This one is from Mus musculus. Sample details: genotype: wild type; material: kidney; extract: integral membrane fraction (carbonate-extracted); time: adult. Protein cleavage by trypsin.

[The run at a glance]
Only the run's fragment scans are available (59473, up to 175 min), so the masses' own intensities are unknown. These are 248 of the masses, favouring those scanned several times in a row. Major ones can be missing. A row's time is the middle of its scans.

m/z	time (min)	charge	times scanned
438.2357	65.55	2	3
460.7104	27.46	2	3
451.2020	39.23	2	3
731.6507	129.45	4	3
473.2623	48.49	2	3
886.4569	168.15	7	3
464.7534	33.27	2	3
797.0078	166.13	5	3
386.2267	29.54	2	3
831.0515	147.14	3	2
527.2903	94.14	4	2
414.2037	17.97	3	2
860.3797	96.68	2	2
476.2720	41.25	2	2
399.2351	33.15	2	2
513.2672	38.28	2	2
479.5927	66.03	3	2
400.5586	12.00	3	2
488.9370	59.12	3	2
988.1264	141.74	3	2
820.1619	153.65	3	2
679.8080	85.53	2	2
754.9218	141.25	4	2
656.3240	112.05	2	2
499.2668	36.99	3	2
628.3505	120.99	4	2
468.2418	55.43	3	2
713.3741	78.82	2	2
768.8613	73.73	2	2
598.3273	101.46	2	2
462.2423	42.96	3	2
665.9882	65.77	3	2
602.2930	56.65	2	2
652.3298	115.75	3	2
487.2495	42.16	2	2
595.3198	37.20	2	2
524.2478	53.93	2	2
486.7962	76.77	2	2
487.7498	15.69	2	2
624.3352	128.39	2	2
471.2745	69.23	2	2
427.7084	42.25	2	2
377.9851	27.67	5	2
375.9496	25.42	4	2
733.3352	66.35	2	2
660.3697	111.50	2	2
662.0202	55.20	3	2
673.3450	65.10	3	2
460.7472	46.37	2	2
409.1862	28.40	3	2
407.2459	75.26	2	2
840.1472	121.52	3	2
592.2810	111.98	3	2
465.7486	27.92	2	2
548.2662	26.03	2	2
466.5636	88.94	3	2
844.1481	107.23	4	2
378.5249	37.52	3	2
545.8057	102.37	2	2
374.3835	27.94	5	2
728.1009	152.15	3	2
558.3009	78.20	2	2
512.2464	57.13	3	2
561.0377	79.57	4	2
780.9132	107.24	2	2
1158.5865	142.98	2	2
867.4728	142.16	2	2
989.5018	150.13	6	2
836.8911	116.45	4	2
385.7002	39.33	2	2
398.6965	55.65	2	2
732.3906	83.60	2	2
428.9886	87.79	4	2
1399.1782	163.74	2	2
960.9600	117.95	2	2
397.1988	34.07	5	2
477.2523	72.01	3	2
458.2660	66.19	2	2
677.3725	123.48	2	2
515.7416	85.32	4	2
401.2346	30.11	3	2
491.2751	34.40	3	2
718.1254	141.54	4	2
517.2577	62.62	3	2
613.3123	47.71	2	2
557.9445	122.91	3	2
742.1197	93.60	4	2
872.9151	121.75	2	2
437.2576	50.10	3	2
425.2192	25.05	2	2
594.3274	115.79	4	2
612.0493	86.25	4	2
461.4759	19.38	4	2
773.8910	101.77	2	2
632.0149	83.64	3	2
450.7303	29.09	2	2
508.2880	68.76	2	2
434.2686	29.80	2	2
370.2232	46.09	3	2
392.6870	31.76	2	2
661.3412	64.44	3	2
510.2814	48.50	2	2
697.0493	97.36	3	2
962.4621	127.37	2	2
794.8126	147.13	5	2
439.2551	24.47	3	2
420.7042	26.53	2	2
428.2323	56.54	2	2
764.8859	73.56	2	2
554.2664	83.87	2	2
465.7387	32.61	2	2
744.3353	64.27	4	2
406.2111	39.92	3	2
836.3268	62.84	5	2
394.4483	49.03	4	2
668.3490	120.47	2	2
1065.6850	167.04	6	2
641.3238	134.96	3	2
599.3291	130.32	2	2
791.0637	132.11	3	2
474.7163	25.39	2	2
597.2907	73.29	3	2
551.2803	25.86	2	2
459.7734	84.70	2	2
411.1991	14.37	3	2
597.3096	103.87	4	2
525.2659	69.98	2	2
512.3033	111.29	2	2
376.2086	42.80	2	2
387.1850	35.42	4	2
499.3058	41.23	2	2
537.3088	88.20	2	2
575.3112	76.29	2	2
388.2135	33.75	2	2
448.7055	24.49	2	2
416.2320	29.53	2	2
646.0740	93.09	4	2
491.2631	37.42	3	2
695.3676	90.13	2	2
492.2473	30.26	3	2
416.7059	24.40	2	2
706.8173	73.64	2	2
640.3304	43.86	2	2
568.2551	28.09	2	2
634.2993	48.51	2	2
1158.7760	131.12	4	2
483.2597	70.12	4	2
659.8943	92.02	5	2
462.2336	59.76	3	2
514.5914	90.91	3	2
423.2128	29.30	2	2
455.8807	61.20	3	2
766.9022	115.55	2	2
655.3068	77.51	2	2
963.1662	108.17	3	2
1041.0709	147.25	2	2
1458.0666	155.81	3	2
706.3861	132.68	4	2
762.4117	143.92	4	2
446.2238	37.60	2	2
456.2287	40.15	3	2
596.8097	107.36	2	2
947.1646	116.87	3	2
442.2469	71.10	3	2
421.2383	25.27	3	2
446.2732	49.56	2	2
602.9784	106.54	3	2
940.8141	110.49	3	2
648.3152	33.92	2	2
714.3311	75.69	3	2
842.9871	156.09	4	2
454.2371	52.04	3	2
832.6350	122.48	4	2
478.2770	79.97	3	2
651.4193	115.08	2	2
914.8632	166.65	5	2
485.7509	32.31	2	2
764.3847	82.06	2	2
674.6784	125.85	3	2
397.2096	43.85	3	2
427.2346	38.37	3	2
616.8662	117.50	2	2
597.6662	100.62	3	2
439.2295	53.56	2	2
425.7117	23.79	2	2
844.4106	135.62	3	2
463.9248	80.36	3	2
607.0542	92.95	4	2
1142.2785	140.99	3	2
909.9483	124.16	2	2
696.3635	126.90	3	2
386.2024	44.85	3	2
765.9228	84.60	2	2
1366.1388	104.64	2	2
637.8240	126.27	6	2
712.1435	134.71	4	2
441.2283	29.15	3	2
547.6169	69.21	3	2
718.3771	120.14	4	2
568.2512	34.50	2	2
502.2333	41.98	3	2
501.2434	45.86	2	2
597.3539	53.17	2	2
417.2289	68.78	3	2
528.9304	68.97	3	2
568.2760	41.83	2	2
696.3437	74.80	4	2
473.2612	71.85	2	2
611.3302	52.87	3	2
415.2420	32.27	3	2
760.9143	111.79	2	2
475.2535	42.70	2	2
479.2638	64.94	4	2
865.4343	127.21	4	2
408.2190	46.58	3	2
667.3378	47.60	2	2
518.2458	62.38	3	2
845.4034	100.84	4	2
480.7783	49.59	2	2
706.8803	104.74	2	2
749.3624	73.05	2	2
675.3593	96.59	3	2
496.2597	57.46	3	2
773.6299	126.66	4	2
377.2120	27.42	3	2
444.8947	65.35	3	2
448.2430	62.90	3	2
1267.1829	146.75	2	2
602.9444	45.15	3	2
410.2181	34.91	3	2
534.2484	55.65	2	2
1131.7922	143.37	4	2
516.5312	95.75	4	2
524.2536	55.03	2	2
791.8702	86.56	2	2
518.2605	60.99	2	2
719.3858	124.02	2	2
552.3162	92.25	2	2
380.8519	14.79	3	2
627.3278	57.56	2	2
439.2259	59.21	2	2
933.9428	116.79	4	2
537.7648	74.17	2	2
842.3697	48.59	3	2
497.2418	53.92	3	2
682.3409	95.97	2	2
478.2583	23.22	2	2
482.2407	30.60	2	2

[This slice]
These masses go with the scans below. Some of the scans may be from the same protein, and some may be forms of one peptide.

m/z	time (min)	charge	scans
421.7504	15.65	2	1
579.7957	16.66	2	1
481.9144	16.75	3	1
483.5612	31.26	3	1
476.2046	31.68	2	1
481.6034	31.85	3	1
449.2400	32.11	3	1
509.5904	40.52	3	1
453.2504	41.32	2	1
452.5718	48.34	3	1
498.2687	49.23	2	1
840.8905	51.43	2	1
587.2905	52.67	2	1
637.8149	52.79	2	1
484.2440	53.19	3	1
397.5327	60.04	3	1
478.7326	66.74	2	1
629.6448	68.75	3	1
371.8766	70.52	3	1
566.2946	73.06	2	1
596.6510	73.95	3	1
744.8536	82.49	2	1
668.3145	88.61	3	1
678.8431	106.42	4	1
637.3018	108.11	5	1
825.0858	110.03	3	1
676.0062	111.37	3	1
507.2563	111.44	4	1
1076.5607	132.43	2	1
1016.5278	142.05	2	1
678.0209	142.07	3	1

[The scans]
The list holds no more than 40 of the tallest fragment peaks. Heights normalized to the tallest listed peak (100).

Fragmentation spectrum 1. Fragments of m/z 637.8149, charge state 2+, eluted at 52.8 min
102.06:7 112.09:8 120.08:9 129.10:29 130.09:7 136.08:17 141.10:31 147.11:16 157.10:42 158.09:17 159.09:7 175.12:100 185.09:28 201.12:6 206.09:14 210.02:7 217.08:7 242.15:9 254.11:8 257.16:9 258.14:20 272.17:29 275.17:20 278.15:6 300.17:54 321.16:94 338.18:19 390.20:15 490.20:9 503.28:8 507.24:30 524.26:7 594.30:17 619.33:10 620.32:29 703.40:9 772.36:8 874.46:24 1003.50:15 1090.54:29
Ions assigned:
* 102.06 = immonium E
* 129.10 = y1-18
* 130.09 = y1-17
* 147.11 = y1
* 157.10 = a2
* 185.09 = b2
* 254.11 = b3-18
* 257.16 = y2-18
* 258.14 = y2-17
* 275.17 = y2
* 390.20 = y3
* 503.28 = y4
* 594.30 = y11^2
* 703.40 = y6
* 874.46 = y8
* 1003.50 = y9
* 1090.54 = y10
Candidates:
#1 SPSEGNSLLDQK	near certain
From: Cingulin-like protein 1 (Cgnl1, Q6AW69)

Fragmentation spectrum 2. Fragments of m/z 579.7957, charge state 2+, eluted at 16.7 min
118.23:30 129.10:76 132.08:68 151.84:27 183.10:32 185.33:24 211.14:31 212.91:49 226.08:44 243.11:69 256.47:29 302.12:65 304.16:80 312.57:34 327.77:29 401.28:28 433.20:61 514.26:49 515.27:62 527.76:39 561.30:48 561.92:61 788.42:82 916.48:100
Ions assigned:
* 226.08 = b2-17
* 243.11 = b2
* 304.16 = y2
* 433.20 = y3
* 514.26 = y8-17^2
* 561.30 = y4
* 788.42 = y6
* 916.48 = y7
Candidates:
#1 NQQNIKEER	near certain
From: Cingulin-like protein 1 (Cgnl1, Q6AW69)

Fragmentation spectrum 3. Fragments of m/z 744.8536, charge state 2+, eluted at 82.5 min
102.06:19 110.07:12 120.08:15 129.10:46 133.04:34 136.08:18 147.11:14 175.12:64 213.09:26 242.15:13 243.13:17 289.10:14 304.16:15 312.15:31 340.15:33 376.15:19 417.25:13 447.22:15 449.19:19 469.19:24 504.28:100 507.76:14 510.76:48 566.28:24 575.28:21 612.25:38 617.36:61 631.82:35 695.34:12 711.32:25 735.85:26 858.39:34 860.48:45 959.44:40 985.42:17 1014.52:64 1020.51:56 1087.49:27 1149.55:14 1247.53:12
Ions assigned:
* 102.06 = immonium E
* 133.04 = immonium C(cam)
* 175.12 = y1
* 243.13 = internal-LE
* 304.16 = y2
* 312.15 = a3
* 340.15 = b3
* 417.25 = y3
* 469.19 = b4
* 504.28 = y4
* 510.76 = y8^2
* 566.28 = y9-18^2
* 575.28 = y9^2
* 617.36 = y5
* 631.82 = y10^2
* 735.85 = p-18^2
* 860.48 = y7
* 985.42 = b8
* 1020.51 = y8
* 1149.55 = y9
Candidates:
#1 [-17.0265]-QDLEC[+57.0215]DKISLER	near certain
From: Cingulin-like protein 1 (Cgnl1, Q6AW69) (or a close relative)

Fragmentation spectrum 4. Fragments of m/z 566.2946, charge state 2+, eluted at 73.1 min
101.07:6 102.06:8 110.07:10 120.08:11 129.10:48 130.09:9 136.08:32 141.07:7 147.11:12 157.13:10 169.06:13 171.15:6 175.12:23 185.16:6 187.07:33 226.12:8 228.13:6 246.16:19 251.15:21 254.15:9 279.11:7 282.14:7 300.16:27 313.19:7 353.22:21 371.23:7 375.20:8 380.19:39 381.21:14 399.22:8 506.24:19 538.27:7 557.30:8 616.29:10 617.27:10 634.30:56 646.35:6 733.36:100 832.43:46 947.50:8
Ions assigned:
* 101.07 = immonium Q
* 102.06 = a1
* 169.06 = b2-18
* 175.12 = y1
* 187.07 = b2
* 228.13 = internal-VQ
* 246.16 = y2
* 282.14 = b3-18
* 300.16 = b3
* 371.23 = a4
* 375.20 = y3
* 381.21 = b4-18
* 399.22 = b4
* 506.24 = y4
* 616.29 = y5-18
* 617.27 = y5-17
* 634.30 = y5
* 733.36 = y6
* 832.43 = y7
Candidates:
#1 EGLVVQMEAR	near certain
From: Cingulin-like protein 1 (Cgnl1, Q6AW69)

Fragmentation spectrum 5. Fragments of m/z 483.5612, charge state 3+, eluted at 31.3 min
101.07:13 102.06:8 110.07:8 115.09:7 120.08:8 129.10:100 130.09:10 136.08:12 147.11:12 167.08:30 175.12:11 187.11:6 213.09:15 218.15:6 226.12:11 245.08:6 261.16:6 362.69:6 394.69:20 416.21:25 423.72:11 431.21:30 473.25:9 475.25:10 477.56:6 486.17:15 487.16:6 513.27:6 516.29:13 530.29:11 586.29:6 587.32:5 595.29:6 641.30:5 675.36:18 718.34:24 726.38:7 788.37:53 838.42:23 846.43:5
Ions assigned:
* 101.07 = a1
* 102.06 = immonium E
* 129.10 = y1-18
* 130.09 = y1-17
* 147.11 = y1
* 218.15 = y2
* 394.69 = b7^2
* 423.72 = y8^2
* 473.25 = y9^2
* 477.56 = p-18^3
* 486.17 = b4-18
* 586.29 = y11-18^2
* 595.29 = y11^2
* 718.34 = y7
* 788.37 = b7
* 846.43 = y8
Candidates:
#1 QMEDVKGDEAQAK	near certain
From: Cingulin-like protein 1 (Cgnl1, Q6AW69)

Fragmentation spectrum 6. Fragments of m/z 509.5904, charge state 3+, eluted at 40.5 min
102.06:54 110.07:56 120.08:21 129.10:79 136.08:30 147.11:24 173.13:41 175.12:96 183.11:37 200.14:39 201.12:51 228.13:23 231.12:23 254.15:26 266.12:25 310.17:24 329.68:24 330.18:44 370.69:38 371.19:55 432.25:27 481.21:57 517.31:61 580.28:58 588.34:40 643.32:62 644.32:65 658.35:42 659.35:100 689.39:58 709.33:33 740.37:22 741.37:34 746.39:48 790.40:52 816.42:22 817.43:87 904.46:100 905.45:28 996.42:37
Ions assigned:
* 102.06 = immonium E
* 110.07 = immonium H
* 175.12 = y1
* 266.12 = b2
* 481.21 = b4
* 517.31 = y4
* 580.28 = b5
* 588.34 = y5
* 689.39 = y6
* 709.33 = b6
Candidates:
#1 HQSQVEETATLQR	near certain
From: Cingulin-like protein 1 (Cgnl1, Q6AW69)

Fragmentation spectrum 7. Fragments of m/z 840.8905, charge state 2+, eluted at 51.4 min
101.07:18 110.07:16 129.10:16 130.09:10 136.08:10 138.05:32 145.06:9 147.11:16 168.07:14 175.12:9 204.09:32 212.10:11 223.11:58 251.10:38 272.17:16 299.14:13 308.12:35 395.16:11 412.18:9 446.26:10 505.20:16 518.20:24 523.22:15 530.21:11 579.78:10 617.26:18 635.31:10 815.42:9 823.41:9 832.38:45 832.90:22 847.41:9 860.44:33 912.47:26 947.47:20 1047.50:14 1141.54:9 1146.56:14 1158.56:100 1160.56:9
Ions assigned:
* 101.07 = immonium Q
* 129.10 = y1-18
* 130.09 = y1-17
* 136.08 = immonium Y
* 145.06 = internal-GS
* 147.11 = y1
* 212.10 = internal-PN
* 223.11 = a2
* 251.10 = b2
* 299.14 = internal-PNS
* 308.12 = b3
* 395.16 = b4
* 446.26 = y4
* 505.20 = b5-18
* 523.22 = b5
* 530.21 = internal-PTSED
* 579.78 = y11^2
* 832.38 = p-17^2
* 860.44 = y8
* 947.47 = y9
* 1141.54 = y11-17
* 1158.56 = y11
Candidates:
#1 SYGSQPNSPTSEDLAK	near certain
From: Cingulin-like protein 1 (Cgnl1, Q6AW69)

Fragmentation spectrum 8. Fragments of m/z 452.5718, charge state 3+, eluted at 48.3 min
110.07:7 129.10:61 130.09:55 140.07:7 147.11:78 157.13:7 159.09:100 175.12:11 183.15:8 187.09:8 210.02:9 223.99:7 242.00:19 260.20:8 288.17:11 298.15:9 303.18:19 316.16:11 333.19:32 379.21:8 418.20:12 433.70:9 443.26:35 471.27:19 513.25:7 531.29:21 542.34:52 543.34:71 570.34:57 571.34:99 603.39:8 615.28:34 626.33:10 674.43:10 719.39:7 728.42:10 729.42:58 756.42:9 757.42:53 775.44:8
Ions assigned:
* 175.12 = y1
* 303.18 = y3
* 418.20 = y4
* 531.29 = y5
* 615.28 = b6
Candidates:
#1 RQDSAGPILDGAR	very likely
From: Cingulin-like protein 1 (Cgnl1, Q6AW69)

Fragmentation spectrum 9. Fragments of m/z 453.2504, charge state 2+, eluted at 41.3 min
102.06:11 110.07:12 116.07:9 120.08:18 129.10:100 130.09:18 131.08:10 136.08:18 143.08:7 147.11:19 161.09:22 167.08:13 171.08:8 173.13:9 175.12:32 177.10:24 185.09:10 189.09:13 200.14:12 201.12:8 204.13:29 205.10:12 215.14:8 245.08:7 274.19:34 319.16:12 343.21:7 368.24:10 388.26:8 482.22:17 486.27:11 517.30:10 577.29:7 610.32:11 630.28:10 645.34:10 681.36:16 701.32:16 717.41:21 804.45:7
Ions assigned:
* 102.06 = immonium E
* 129.10 = y1-18
* 130.09 = y1-17
* 147.11 = y1
* 161.09 = a2
* 171.08 = b2-18
* 189.09 = b2
* 388.26 = y3
* 517.30 = y4
* 717.41 = y6
* 804.45 = y7
Candidates:
#1 TSSLELQK	near certain
From: Cingulin-like protein 1 (Cgnl1, Q6AW69)

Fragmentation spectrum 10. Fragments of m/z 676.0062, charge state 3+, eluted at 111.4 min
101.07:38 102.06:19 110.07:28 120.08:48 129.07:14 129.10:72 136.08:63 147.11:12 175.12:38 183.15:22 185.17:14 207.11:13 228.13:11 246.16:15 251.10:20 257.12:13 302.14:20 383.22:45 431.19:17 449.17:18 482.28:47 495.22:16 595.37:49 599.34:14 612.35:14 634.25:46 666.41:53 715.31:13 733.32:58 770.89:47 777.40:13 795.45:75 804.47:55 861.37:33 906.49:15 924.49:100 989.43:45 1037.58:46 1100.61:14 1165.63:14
Ions assigned:
* 101.07 = immonium Q
* 102.06 = immonium E
* 110.07 = immonium H
* 175.12 = y1
* 228.13 = internal-VQ
* 246.16 = y2
* 257.12 = internal-QQ
* 383.22 = y3
* 431.19 = b7^2
* 482.28 = y4
* 495.22 = b8^2
* 595.37 = y5
* 634.25 = b5
* 666.41 = y6
* 715.31 = b6-18
* 733.32 = b6
* 795.45 = y7
* 861.37 = b7
* 924.49 = y8
* 989.43 = b8
* 1037.58 = y9
* 1165.63 = y10
Candidates:
#1 KC[+57.0215]ESEVQQLEEALVHAR	near certain
From: Cingulin-like protein 1 (Cgnl1, Q6AW69)

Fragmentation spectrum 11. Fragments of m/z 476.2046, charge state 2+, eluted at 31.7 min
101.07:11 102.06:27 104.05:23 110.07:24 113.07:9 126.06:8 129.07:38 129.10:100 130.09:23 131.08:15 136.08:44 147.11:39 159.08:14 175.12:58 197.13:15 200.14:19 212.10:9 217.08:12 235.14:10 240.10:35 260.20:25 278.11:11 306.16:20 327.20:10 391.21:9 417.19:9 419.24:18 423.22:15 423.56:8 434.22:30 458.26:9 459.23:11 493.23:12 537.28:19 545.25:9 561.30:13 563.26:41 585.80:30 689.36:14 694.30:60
Ions assigned:
* 101.07 = immonium Q
* 102.06 = a1
* 104.05 = immonium M
* 175.12 = y1
* 240.10 = b2-18
* 306.16 = y2
* 417.19 = y3-17
* 434.22 = y3
* 545.25 = y4-18
* 563.26 = y4
* 694.30 = y5
Candidates:
#1 EQMEQMR	near certain
From: Cingulin-like protein 1 (Cgnl1, Q6AW69)

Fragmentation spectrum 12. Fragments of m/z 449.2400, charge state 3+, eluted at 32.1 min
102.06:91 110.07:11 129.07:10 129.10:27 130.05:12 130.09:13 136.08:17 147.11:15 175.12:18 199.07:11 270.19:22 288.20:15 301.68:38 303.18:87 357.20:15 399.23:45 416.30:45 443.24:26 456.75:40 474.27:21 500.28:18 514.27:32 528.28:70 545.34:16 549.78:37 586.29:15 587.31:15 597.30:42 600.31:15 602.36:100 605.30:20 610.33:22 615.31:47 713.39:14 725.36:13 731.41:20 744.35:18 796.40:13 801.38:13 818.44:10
Ions assigned:
* 102.06 = immonium E
* 129.10 = y1-18
* 130.09 = y1-17
* 147.11 = y1
* 270.19 = b2
* 301.68 = y5^2
* 357.20 = y6-18^2
* 399.23 = b3
* 416.30 = y3
* 443.24 = p-18^3
* 500.28 = a4
* 528.28 = b4
* 545.34 = y4
* 586.29 = y10-18^2
* 587.31 = a5
* 597.30 = b5-18
* 600.31 = b10^2
* 602.36 = y5
* 615.31 = b5
* 713.39 = y6-18
* 731.41 = y6
* 744.35 = b6
* 801.38 = b7
* 818.44 = y7
Candidates:
#1 RLEESEGELRK	near certain
From: Cingulin-like protein 1 (Cgnl1, Q6AW69)

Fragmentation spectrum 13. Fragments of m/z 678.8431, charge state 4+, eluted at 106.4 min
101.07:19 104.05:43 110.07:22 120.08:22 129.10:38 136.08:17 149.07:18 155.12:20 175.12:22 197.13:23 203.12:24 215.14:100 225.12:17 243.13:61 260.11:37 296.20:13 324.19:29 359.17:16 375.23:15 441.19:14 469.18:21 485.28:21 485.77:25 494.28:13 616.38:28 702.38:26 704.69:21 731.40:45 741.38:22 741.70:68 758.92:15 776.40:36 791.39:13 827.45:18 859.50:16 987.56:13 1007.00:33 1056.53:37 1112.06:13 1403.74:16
Ions assigned:
* 101.07 = immonium Q
* 104.05 = immonium M
* 110.07 = immonium H
* 175.12 = y1
* 215.14 = a2
* 225.12 = b2-18
* 243.13 = b2
* 260.11 = internal-MQ
* 324.19 = b3-18
* 359.17 = internal-VMQ
* 375.23 = y3
* 485.28 = y8-18^2
* 485.77 = y8-17^2
* 494.28 = y8^2
* 616.38 = y5
* 702.38 = y12^2
* 704.69 = y18^3
* 731.40 = y6
* 758.92 = y13^2
* 827.45 = y14^2
* 859.50 = y7
* 987.56 = y8
* 1007.00 = y17^2
* 1056.53 = y18^2
* 1112.06 = y19-17^2
* 1403.74 = y12
Candidates:
#1 ELVMQVDDEHLSLTDQKDQLSLR	near certain
From: Cingulin-like protein 1 (Cgnl1, Q6AW69)

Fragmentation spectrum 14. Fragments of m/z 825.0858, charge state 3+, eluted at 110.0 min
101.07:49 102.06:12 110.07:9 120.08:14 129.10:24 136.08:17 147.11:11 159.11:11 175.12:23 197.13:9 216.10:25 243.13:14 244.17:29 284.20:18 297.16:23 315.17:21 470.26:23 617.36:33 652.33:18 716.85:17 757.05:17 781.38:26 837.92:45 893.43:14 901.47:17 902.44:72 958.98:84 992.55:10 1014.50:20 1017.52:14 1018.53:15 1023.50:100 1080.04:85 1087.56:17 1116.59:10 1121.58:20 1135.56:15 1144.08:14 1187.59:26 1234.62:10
Ions assigned:
* 101.07 = immonium Q
* 102.06 = immonium E
* 159.11 = a2
* 175.12 = y1
* 216.10 = internal-SQ
* 243.13 = internal-LE
* 297.16 = b3-18
* 315.17 = b3
* 617.36 = y5
* 652.33 = y11^2
* 716.85 = y12^2
* 781.38 = y13^2
* 837.92 = y14^2
* 893.43 = y15-18^2
* 902.44 = y15^2
* 958.98 = y16^2
* 1014.50 = y17-18^2
* 1023.50 = y17^2
* 1080.04 = y18^2
* 1135.56 = y19-17^2
* 1144.08 = y19^2
* 1187.59 = y20^2
Candidates:
#1 VSQLEIELEEERTNADLLSER	near certain
From: Cingulin-like protein 1 (Cgnl1, Q6AW69)

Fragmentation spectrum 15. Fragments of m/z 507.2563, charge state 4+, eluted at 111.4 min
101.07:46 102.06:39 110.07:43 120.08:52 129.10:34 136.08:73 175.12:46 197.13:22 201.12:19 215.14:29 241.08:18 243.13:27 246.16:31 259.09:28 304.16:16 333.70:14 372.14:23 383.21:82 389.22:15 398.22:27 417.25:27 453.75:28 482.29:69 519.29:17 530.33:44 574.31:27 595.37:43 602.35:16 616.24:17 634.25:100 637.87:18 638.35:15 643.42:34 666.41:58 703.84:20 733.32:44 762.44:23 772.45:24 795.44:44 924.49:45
Same neutral mass as scan 10, at another charge and at about the same time. Recurring here: scan 10's y1, y2, y3, y4, y5, y6, y7 and y8.
Ions assigned:
* 101.07 = immonium Q
* 102.06 = immonium E
* 110.07 = immonium H
* 175.12 = y1
* 215.14 = internal-LE-28
* 241.08 = internal-EE-18
* 243.13 = internal-LE
* 246.16 = y2
* 259.09 = internal-EE
* 333.70 = y6^2
* 383.21 = y3
* 389.22 = y10^3
* 398.22 = y7^2
* 453.75 = y8-18^2
* 482.29 = y4
* 519.29 = y9^2
* 574.31 = y10-18^2
* 595.37 = y5
* 616.24 = b5-18
* 634.25 = b5
* 638.35 = y11-18^2
* 666.41 = y6
* 733.32 = b6
* 795.44 = y7
* 924.49 = y8
Candidates:
#1 KC[+57.0215]ESEVQQLEEALVHAR	near certain
From: Cingulin-like protein 1 (Cgnl1, Q6AW69)

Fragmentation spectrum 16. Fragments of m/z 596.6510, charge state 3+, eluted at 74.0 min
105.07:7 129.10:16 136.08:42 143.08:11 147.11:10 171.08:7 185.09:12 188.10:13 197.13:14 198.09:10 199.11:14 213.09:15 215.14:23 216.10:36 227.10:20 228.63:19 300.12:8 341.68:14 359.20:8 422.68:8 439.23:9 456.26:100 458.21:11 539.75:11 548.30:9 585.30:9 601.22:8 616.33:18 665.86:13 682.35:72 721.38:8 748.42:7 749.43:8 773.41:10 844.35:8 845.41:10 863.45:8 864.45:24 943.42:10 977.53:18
Ions assigned:
* 129.10 = y1-18
* 147.11 = y1
* 215.14 = a2
* 616.33 = y10^2
* 665.86 = y11^2
* 721.38 = y12-17^2
* 773.41 = y13^2
Candidates:
#1 ELSQVSQEQKELLEK	very likely
From: Cingulin-like protein 1 (Cgnl1, Q6AW69)
Likely interfering peptide: PDSWDKDVYPEPPSR (3+), giving b2 213.09, b3 300.12, y3 359.20, y4 456.26, y5 585.30, b5 601.22, y6 682.35, b7 844.35, y7 845.41, b8 943.42

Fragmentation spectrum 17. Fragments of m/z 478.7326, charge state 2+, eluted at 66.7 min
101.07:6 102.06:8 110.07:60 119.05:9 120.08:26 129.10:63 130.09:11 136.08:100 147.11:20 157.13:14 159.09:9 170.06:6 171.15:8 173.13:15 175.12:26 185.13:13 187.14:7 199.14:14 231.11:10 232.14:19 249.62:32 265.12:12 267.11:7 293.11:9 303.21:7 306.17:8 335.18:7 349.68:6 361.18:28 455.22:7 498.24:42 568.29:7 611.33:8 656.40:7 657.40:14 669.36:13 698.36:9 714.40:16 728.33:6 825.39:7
Ions assigned:
* 101.07 = immonium Q
* 102.06 = immonium E
* 110.07 = immonium H
* 120.08 = immonium F
* 175.12 = y1
* 231.11 = a2
* 232.14 = y2
* 249.62 = y4^2
* 306.17 = y5^2
* 349.68 = y6^2
* 361.18 = y3
* 498.24 = y4
* 611.33 = y5
* 698.36 = y6
Candidates:
#1 [-17.0265]-QFSLHEGR	near certain
From: Cingulin-like protein 1 (Cgnl1, Q6AW69)

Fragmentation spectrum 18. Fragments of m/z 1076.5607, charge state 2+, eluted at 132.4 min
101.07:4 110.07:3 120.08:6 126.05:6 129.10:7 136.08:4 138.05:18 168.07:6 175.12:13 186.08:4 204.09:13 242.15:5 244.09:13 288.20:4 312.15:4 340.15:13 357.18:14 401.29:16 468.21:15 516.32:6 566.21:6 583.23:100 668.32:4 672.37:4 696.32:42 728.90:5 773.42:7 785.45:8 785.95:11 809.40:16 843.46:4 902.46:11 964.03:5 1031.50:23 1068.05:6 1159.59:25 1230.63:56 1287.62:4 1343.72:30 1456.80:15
Ions assigned:
* 101.07 = immonium Q
* 175.12 = y1
* 242.15 = internal-LQ
* 244.09 = internal-QD
* 288.20 = y2
* 312.15 = a3
* 340.15 = b3
* 357.18 = internal-DLQ
* 401.29 = y3
* 468.21 = b4
* 516.32 = y4
* 566.21 = b5-17
* 583.23 = b5
* 668.32 = a6
* 672.37 = y11^2
* 696.32 = b6
* 728.90 = y12^2
* 773.42 = y6
* 785.45 = y13^2
* 785.95 = y13^2 iso1
* 809.40 = b7
* 902.46 = y7
* 1031.50 = y8
* 1068.05 = p-17^2
* 1159.59 = y9
* 1230.63 = y10
* 1343.72 = y11
* 1456.80 = y12
Candidates:
#1 [-17.0265]-QDLQDLLIAKEEQEDLLR	near certain
From: Cingulin-like protein 1 (Cgnl1, Q6AW69)

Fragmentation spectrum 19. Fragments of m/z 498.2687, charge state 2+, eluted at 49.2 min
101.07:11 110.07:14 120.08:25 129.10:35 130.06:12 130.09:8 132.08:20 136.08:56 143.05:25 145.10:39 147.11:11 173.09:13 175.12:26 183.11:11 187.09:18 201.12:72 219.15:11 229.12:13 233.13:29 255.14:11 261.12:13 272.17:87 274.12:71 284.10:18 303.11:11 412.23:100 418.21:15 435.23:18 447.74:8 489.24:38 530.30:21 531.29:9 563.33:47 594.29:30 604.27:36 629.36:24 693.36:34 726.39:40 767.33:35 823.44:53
Ions assigned:
* 101.07 = immonium Q
* 136.08 = immonium Y
* 175.12 = y1
* 447.74 = y7^2
* 530.30 = b5
* 693.36 = b6
Candidates:
#1 TQKTAYQR	toss-up
From: Eukaryotic translation initiation factor 3 subunit D (Eif3d, O70194), if the peptide is right

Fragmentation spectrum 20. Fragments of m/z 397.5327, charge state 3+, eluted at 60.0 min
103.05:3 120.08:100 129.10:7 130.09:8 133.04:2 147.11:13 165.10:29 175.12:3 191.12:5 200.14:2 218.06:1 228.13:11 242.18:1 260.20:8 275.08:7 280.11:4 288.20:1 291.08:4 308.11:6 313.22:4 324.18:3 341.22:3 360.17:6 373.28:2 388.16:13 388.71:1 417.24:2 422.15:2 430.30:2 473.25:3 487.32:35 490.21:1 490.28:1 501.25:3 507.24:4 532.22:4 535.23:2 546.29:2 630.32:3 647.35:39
Ions assigned:
* 175.12 = y1
* 288.20 = y2
* 417.24 = y3
* 532.22 = b4
* 546.29 = y4
Candidates:
#1 MREDLEELR	very likely
From: Cingulin-like protein 1 (Cgnl1, Q6AW69)

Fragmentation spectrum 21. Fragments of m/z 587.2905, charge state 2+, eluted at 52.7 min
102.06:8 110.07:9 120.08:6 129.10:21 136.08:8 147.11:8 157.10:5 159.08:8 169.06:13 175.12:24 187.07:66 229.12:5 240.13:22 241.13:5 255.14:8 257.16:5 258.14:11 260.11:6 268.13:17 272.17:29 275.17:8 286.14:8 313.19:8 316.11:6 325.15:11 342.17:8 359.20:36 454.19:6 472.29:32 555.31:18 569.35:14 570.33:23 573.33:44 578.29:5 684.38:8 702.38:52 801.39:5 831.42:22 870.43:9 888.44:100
Ions assigned:
* 102.06 = a1
* 129.10 = internal-GV-28
* 157.10 = internal-GV
* 159.08 = a2
* 169.06 = b2-18
* 175.12 = y1
* 187.07 = b2
* 255.14 = y2-17
* 258.14 = a3
* 268.13 = b3-18
* 272.17 = y2
* 286.14 = b3
* 316.11 = internal-GEE
* 325.15 = b4-18
* 342.17 = y3-17
* 359.20 = y3
* 454.19 = b5-18
* 472.29 = y4
* 573.33 = y5
* 578.29 = p-18^2
* 702.38 = y6
* 831.42 = y7
* 870.43 = y8-18
* 888.44 = y8
Candidates:
#1 EGVGEETLSPR	near certain
From: Cingulin-like protein 1 (Cgnl1, Q6AW69)

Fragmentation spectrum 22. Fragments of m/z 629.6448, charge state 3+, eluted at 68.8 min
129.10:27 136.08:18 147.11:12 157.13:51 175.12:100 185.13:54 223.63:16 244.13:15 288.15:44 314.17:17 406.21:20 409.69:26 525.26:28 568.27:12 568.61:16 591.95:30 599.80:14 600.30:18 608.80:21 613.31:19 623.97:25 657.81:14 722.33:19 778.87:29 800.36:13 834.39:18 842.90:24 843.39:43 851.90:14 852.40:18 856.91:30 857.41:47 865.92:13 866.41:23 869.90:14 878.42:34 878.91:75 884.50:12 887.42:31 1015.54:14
Ions assigned:
* 157.13 = a2
* 175.12 = y1
* 185.13 = b2
* 223.63 = y3^2
* 288.15 = y4^2
* 314.17 = b3
* 409.69 = y6^2
* 525.26 = y12^3
* 568.27 = y13^3
* 568.61 = y13^3 iso1
* 591.95 = y14^3
* 599.80 = y9-18^2
* 600.30 = y9-17^2
* 608.80 = y9^2
* 623.97 = p-17^3
* 657.81 = y10-17^2
* 722.33 = y11-17^2
* 778.87 = y12-17^2
* 800.36 = y6-18
* 842.90 = y13-18^2
* 843.39 = y13-17^2
* 851.90 = y13^2
* 852.40 = y13^2 iso1
* 856.91 = b14^2
* 857.41 = b14^2 iso1
* 878.42 = y14-18^2
* 878.91 = y14-17^2
* 887.42 = y14^2
Candidates:
#1 IAELEDRLENEERDR	near certain
From: Cingulin-like protein 1 (Cgnl1, Q6AW69)

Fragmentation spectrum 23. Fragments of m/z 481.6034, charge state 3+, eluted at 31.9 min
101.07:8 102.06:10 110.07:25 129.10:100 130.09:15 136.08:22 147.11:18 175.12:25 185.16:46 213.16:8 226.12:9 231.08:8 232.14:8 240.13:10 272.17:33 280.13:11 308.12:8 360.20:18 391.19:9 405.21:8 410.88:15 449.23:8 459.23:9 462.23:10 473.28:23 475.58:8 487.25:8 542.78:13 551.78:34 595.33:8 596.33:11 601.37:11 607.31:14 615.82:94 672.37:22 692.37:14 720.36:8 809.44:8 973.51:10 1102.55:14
Ions assigned:
* 101.07 = immonium Q
* 102.06 = immonium E
* 175.12 = y1
* 185.16 = a2
* 213.16 = b2
* 232.14 = y2
* 360.20 = y3
* 410.88 = y10^3
* 473.28 = y4
* 487.25 = y8^2
* 542.78 = y9-18^2
* 551.78 = y9^2
* 601.37 = y5
* 607.31 = y10-17^2
* 615.82 = y10^2
* 672.37 = y11^2
* 973.51 = y8
* 1102.55 = y9
Candidates:
#1 VLKEENEKLQGR	near certain
From: Cingulin-like protein 1 (Cgnl1, Q6AW69)

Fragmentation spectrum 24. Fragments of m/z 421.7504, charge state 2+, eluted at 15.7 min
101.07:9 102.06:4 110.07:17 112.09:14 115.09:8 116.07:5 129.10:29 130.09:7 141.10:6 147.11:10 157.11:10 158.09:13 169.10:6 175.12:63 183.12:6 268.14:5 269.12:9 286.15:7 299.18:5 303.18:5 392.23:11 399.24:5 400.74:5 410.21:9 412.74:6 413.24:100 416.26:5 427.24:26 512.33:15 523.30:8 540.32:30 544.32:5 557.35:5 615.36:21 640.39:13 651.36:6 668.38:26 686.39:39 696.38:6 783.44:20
Ions assigned:
* 101.07 = immonium Q
* 112.09 = immonium R-17
* 157.11 = y1-18
* 158.09 = y1-17
* 175.12 = y1
* 286.15 = y2-17
* 299.18 = b3
* 303.18 = y2
* 399.24 = a4
* 410.21 = b4-17
* 412.74 = p-18^2
* 413.24 = p-17^2
* 416.26 = y3
* 427.24 = b4
* 512.33 = a5
* 523.30 = b5-17
* 540.32 = b5
* 544.32 = y4
* 615.36 = y5
* 640.39 = a6
* 651.36 = b6-17
* 668.38 = b6
* 686.39 = y6
Candidates:
#1 RAAQLQR	near certain
From: Cingulin-like protein 1 (Cgnl1, Q6AW69)

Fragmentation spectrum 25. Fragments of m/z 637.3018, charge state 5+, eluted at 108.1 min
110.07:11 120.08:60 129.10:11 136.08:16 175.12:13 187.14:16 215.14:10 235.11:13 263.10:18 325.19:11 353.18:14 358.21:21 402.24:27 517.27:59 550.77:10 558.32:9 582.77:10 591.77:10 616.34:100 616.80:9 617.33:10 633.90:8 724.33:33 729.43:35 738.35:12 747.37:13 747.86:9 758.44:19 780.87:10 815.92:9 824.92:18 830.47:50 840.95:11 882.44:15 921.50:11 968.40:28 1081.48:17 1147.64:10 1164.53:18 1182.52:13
Ions assigned:
* 110.07 = immonium H
* 175.12 = y1
* 550.77 = y9^2
* 616.80 = b10-18^2
* 724.33 = y12^2
* 738.35 = b12-18^2
* 780.87 = y13^2
Candidates:
#1 EQHQTEIRDLQDQLSEMHDELDSTKR isolated at M+1	toss-up
From: Cingulin-like protein 1 (Cgnl1, Q6AW69), if the peptide is right

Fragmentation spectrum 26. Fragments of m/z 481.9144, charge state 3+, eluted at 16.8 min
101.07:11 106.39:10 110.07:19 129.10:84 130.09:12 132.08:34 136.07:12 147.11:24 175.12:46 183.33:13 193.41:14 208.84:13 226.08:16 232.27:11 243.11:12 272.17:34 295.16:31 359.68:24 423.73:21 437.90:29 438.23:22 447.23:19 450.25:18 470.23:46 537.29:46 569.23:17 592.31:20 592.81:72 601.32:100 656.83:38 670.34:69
Ions assigned:
* 101.07 = immonium Q
* 175.12 = y1
* 226.08 = b2-17
* 243.11 = b2
* 295.16 = y4^2
* 359.68 = y5^2
* 423.73 = y6^2
* 537.29 = y8^2
* 592.31 = y9-18^2
* 592.81 = y9-17^2
* 601.32 = y9^2
* 656.83 = y10-17^2
Candidates:
#1 NQQNIKEERER	near certain
From: Cingulin-like protein 1 (Cgnl1, Q6AW69)

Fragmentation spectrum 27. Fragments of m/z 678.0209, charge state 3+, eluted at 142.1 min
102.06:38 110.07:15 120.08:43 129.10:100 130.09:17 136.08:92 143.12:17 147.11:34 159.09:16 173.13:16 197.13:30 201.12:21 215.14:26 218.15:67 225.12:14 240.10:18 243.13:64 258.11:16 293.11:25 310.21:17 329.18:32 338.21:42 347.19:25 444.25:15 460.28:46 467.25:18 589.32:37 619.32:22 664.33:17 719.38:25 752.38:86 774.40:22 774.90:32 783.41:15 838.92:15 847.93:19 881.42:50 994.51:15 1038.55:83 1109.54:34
Ions assigned:
* 102.06 = immonium E
* 129.10 = y1-18
* 130.09 = y1-17
* 136.08 = immonium Y
* 147.11 = y1
* 197.13 = a2
* 201.12 = y2-17
* 215.14 = internal-LE-28
* 218.15 = y2
* 225.12 = b2
* 240.10 = internal-EQ-18
* 243.13 = internal-LE
* 258.11 = internal-EQ
* 293.11 = internal-EY
* 310.21 = a3
* 329.18 = y3-18
* 338.21 = b3
* 347.19 = y3
* 444.25 = internal-SLKD
* 460.28 = y4
* 467.25 = b4
* 589.32 = y5
* 619.32 = y10^2
* 664.33 = b6-18
* 719.38 = y12^2
* 752.38 = y6
* 774.40 = y13-18^2
* 774.90 = y13-17^2
* 783.41 = y13^2
* 838.92 = y14-18^2
* 847.93 = y14^2
* 881.42 = y7
* 994.51 = y8
* 1038.55 = b9
* 1109.54 = y9
Candidates:
#1 [-17.0265]-QLLEQSLKDLEYELEAK	near certain
From: Cingulin-like protein 1 (Cgnl1, Q6AW69)

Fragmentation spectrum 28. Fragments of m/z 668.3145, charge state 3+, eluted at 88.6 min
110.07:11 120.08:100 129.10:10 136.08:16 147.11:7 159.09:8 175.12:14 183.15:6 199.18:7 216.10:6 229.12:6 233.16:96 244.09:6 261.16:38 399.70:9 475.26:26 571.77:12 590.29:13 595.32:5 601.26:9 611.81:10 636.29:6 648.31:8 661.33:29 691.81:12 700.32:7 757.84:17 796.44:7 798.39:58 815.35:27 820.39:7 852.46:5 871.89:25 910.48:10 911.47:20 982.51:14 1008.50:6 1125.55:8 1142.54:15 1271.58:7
Ions assigned:
* 110.07 = immonium H
* 120.08 = immonium F
* 175.12 = y1
* 216.10 = internal-DQ-28
* 229.12 = internal-LD
* 233.16 = a2
* 244.09 = internal-DQ
* 261.16 = b2
* 399.70 = y7^2
* 475.26 = y4
* 571.77 = y10^2
* 590.29 = y5
* 636.29 = y11^2
* 661.33 = y6
* 691.81 = y12-17^2
* 700.32 = y12^2
* 757.84 = y13^2
* 798.39 = y7
* 815.35 = y14^2
* 871.89 = y15^2
* 911.47 = y8
* 982.51 = y9
* 1142.54 = y10
* 1271.58 = y11
Candidates:
#1 FLLDDQEC[+57.0215]AIHADSVNR	near certain
From: Cingulin-like protein 1 (Cgnl1, Q6AW69)

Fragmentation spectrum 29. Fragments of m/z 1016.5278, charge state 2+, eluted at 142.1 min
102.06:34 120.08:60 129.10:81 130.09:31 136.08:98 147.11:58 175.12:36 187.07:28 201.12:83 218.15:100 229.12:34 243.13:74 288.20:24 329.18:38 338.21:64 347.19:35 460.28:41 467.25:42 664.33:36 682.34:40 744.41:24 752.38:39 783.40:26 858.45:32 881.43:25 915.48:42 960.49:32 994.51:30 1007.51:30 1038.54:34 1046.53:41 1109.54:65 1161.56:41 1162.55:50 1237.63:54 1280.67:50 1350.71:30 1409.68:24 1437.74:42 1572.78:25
The same neutral mass as scan 27, at another charge and at about the same time. Shared peaks include that scan's y2, y3, y4, y6, y7, y8, y9 and y13^2.
Ions assigned:
* 102.06 = immonium E
* 129.10 = y1-18
* 130.09 = y1-17
* 136.08 = immonium Y
* 147.11 = y1
* 201.12 = y2-17
* 218.15 = y2
* 229.12 = internal-DL
* 243.13 = internal-LE
* 329.18 = y3-18
* 338.21 = b3
* 347.19 = y3
* 460.28 = y4
* 467.25 = b4
* 664.33 = b6-18
* 682.34 = b6
* 752.38 = y6
* 783.40 = y13^2
* 881.43 = y7
* 994.51 = y8
* 1007.51 = p-18^2
* 1038.54 = b9
* 1109.54 = y9
* 1237.63 = y10
* 1280.67 = b11
* 1350.71 = y11
* 1437.74 = y12
* 1572.78 = b13
Candidates:
#1 [-17.0265]-QLLEQSLKDLEYELEAK	near certain
From: Cingulin-like protein 1 (Cgnl1, Q6AW69)

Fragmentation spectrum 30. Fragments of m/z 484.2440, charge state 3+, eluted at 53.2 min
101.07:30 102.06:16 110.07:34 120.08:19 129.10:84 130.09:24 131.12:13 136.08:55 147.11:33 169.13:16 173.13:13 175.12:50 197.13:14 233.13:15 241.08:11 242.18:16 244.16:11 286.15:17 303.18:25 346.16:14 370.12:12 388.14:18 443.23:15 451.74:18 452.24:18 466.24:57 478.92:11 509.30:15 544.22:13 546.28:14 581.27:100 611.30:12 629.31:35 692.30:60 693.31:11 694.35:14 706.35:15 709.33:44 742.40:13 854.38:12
Ions assigned:
* 101.07 = immonium Q
* 102.06 = immonium E
* 136.08 = immonium Y
* 175.12 = y1
* 242.18 = b2
* 286.15 = y2-17
* 303.18 = y2
* 346.16 = y5-18^2
* 370.12 = internal-EEE-18
* 388.14 = internal-EEE
* 466.24 = y3
* 581.27 = y4
* 611.30 = b5-18
* 629.31 = b5
* 692.30 = y5-17
* 709.33 = y5
* 742.40 = b6
Candidates:
#1 LKEEELQDYQR	near certain
From: Cingulin-like protein 1 (Cgnl1, Q6AW69)

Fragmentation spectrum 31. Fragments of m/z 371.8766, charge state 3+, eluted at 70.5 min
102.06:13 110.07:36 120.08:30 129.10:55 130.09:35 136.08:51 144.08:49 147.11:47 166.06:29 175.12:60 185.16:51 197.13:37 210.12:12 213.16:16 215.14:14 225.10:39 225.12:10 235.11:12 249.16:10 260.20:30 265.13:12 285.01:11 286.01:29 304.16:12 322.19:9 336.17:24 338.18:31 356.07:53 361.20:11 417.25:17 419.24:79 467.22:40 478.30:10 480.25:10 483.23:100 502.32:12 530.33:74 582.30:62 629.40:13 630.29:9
Ions assigned:
* 120.08 = immonium F
* 175.12 = y1
* 210.12 = y3^2
* 322.19 = y2
* 419.24 = y3
* 483.23 = b4
* 582.30 = b5
Candidates:
#1 NRPDVLPFR	near certain
From: Cingulin-like protein 1 (Cgnl1, Q6AW69)

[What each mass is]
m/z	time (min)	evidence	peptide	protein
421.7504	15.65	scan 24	RAAQLQR	Cgnl1
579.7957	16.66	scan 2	NQQNIKEER	Cgnl1
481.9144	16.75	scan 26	NQQNIKEERER	Cgnl1
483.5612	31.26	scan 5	QMEDVKGDEAQAK	Cgnl1
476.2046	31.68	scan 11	EQMEQMR	Cgnl1
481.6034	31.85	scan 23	VLKEENEKLQGR	Cgnl1
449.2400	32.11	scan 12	RLEESEGELRK	Cgnl1
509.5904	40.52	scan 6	HQSQVEETATLQR	Cgnl1
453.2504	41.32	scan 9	TSSLELQK	Cgnl1
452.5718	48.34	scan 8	RQDSAGPILDGAR	Cgnl1
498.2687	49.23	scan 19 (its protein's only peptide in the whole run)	TQKTAYQR (only a guess)	Eif3d, if the peptide is right (rests on one peptide)
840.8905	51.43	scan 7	SYGSQPNSPTSEDLAK	Cgnl1
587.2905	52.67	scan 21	EGVGEETLSPR	Cgnl1
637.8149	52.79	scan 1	SPSEGNSLLDQK	Cgnl1
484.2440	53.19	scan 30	LKEEELQDYQR	Cgnl1
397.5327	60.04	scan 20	MREDLEELR	Cgnl1
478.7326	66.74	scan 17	[-17.0265]-QFSLHEGR	Cgnl1
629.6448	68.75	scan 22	IAELEDRLENEERDR	Cgnl1
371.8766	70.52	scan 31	NRPDVLPFR	Cgnl1
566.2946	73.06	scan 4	EGLVVQMEAR	Cgnl1
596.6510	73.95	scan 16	ELSQVSQEQKELLEK	Cgnl1
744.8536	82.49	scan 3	[-17.0265]-QDLEC[+57.0215]DKISLER	Cgnl1 (or a close relative)
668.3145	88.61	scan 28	FLLDDQEC[+57.0215]AIHADSVNR	Cgnl1
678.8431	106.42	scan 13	ELVMQVDDEHLSLTDQKDQLSLR	Cgnl1
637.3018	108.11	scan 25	EQHQTEIRDLQDQLSEMHDELDSTKR isolated at M+1 (uncertain)	Cgnl1, if the peptide is right
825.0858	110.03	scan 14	VSQLEIELEEERTNADLLSER	Cgnl1
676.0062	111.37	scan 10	KC[+57.0215]ESEVQQLEEALVHAR	Cgnl1
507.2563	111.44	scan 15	KC[+57.0215]ESEVQQLEEALVHAR	Cgnl1
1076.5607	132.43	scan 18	[-17.0265]-QDLQDLLIAKEEQEDLLR	Cgnl1
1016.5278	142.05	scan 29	[-17.0265]-QLLEQSLKDLEYELEAK	Cgnl1
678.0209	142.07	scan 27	[-17.0265]-QLLEQSLKDLEYELEAK	Cgnl1

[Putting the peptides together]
- Scans 1, 2, 3, 4, 5, 6, 7, 8, 9, 10, 11, 12, 13, 14, 15, 16, 17, 18, 20, 21, 22, 23, 24, 26, 27, 28, 29, 30 and 31: 27 peptides of Cingulin-like protein 1 (Cgnl1, Q6AW69). These scans cover residues 120-127, 196-211, 244-254, 272-293, 313-329, 601-612, 632-651, 654-677, 733-750, 822-833, 840-859, 864-880, 903-917, 962-969, 1012-1022, 1032-1048, 1066-1086, 1092-1098, 1109-1120, 1141-1165 and 1181-1203 of its 1297 residues. 1 of the peptides could also come from a close relative. Scan 25 may belong here too.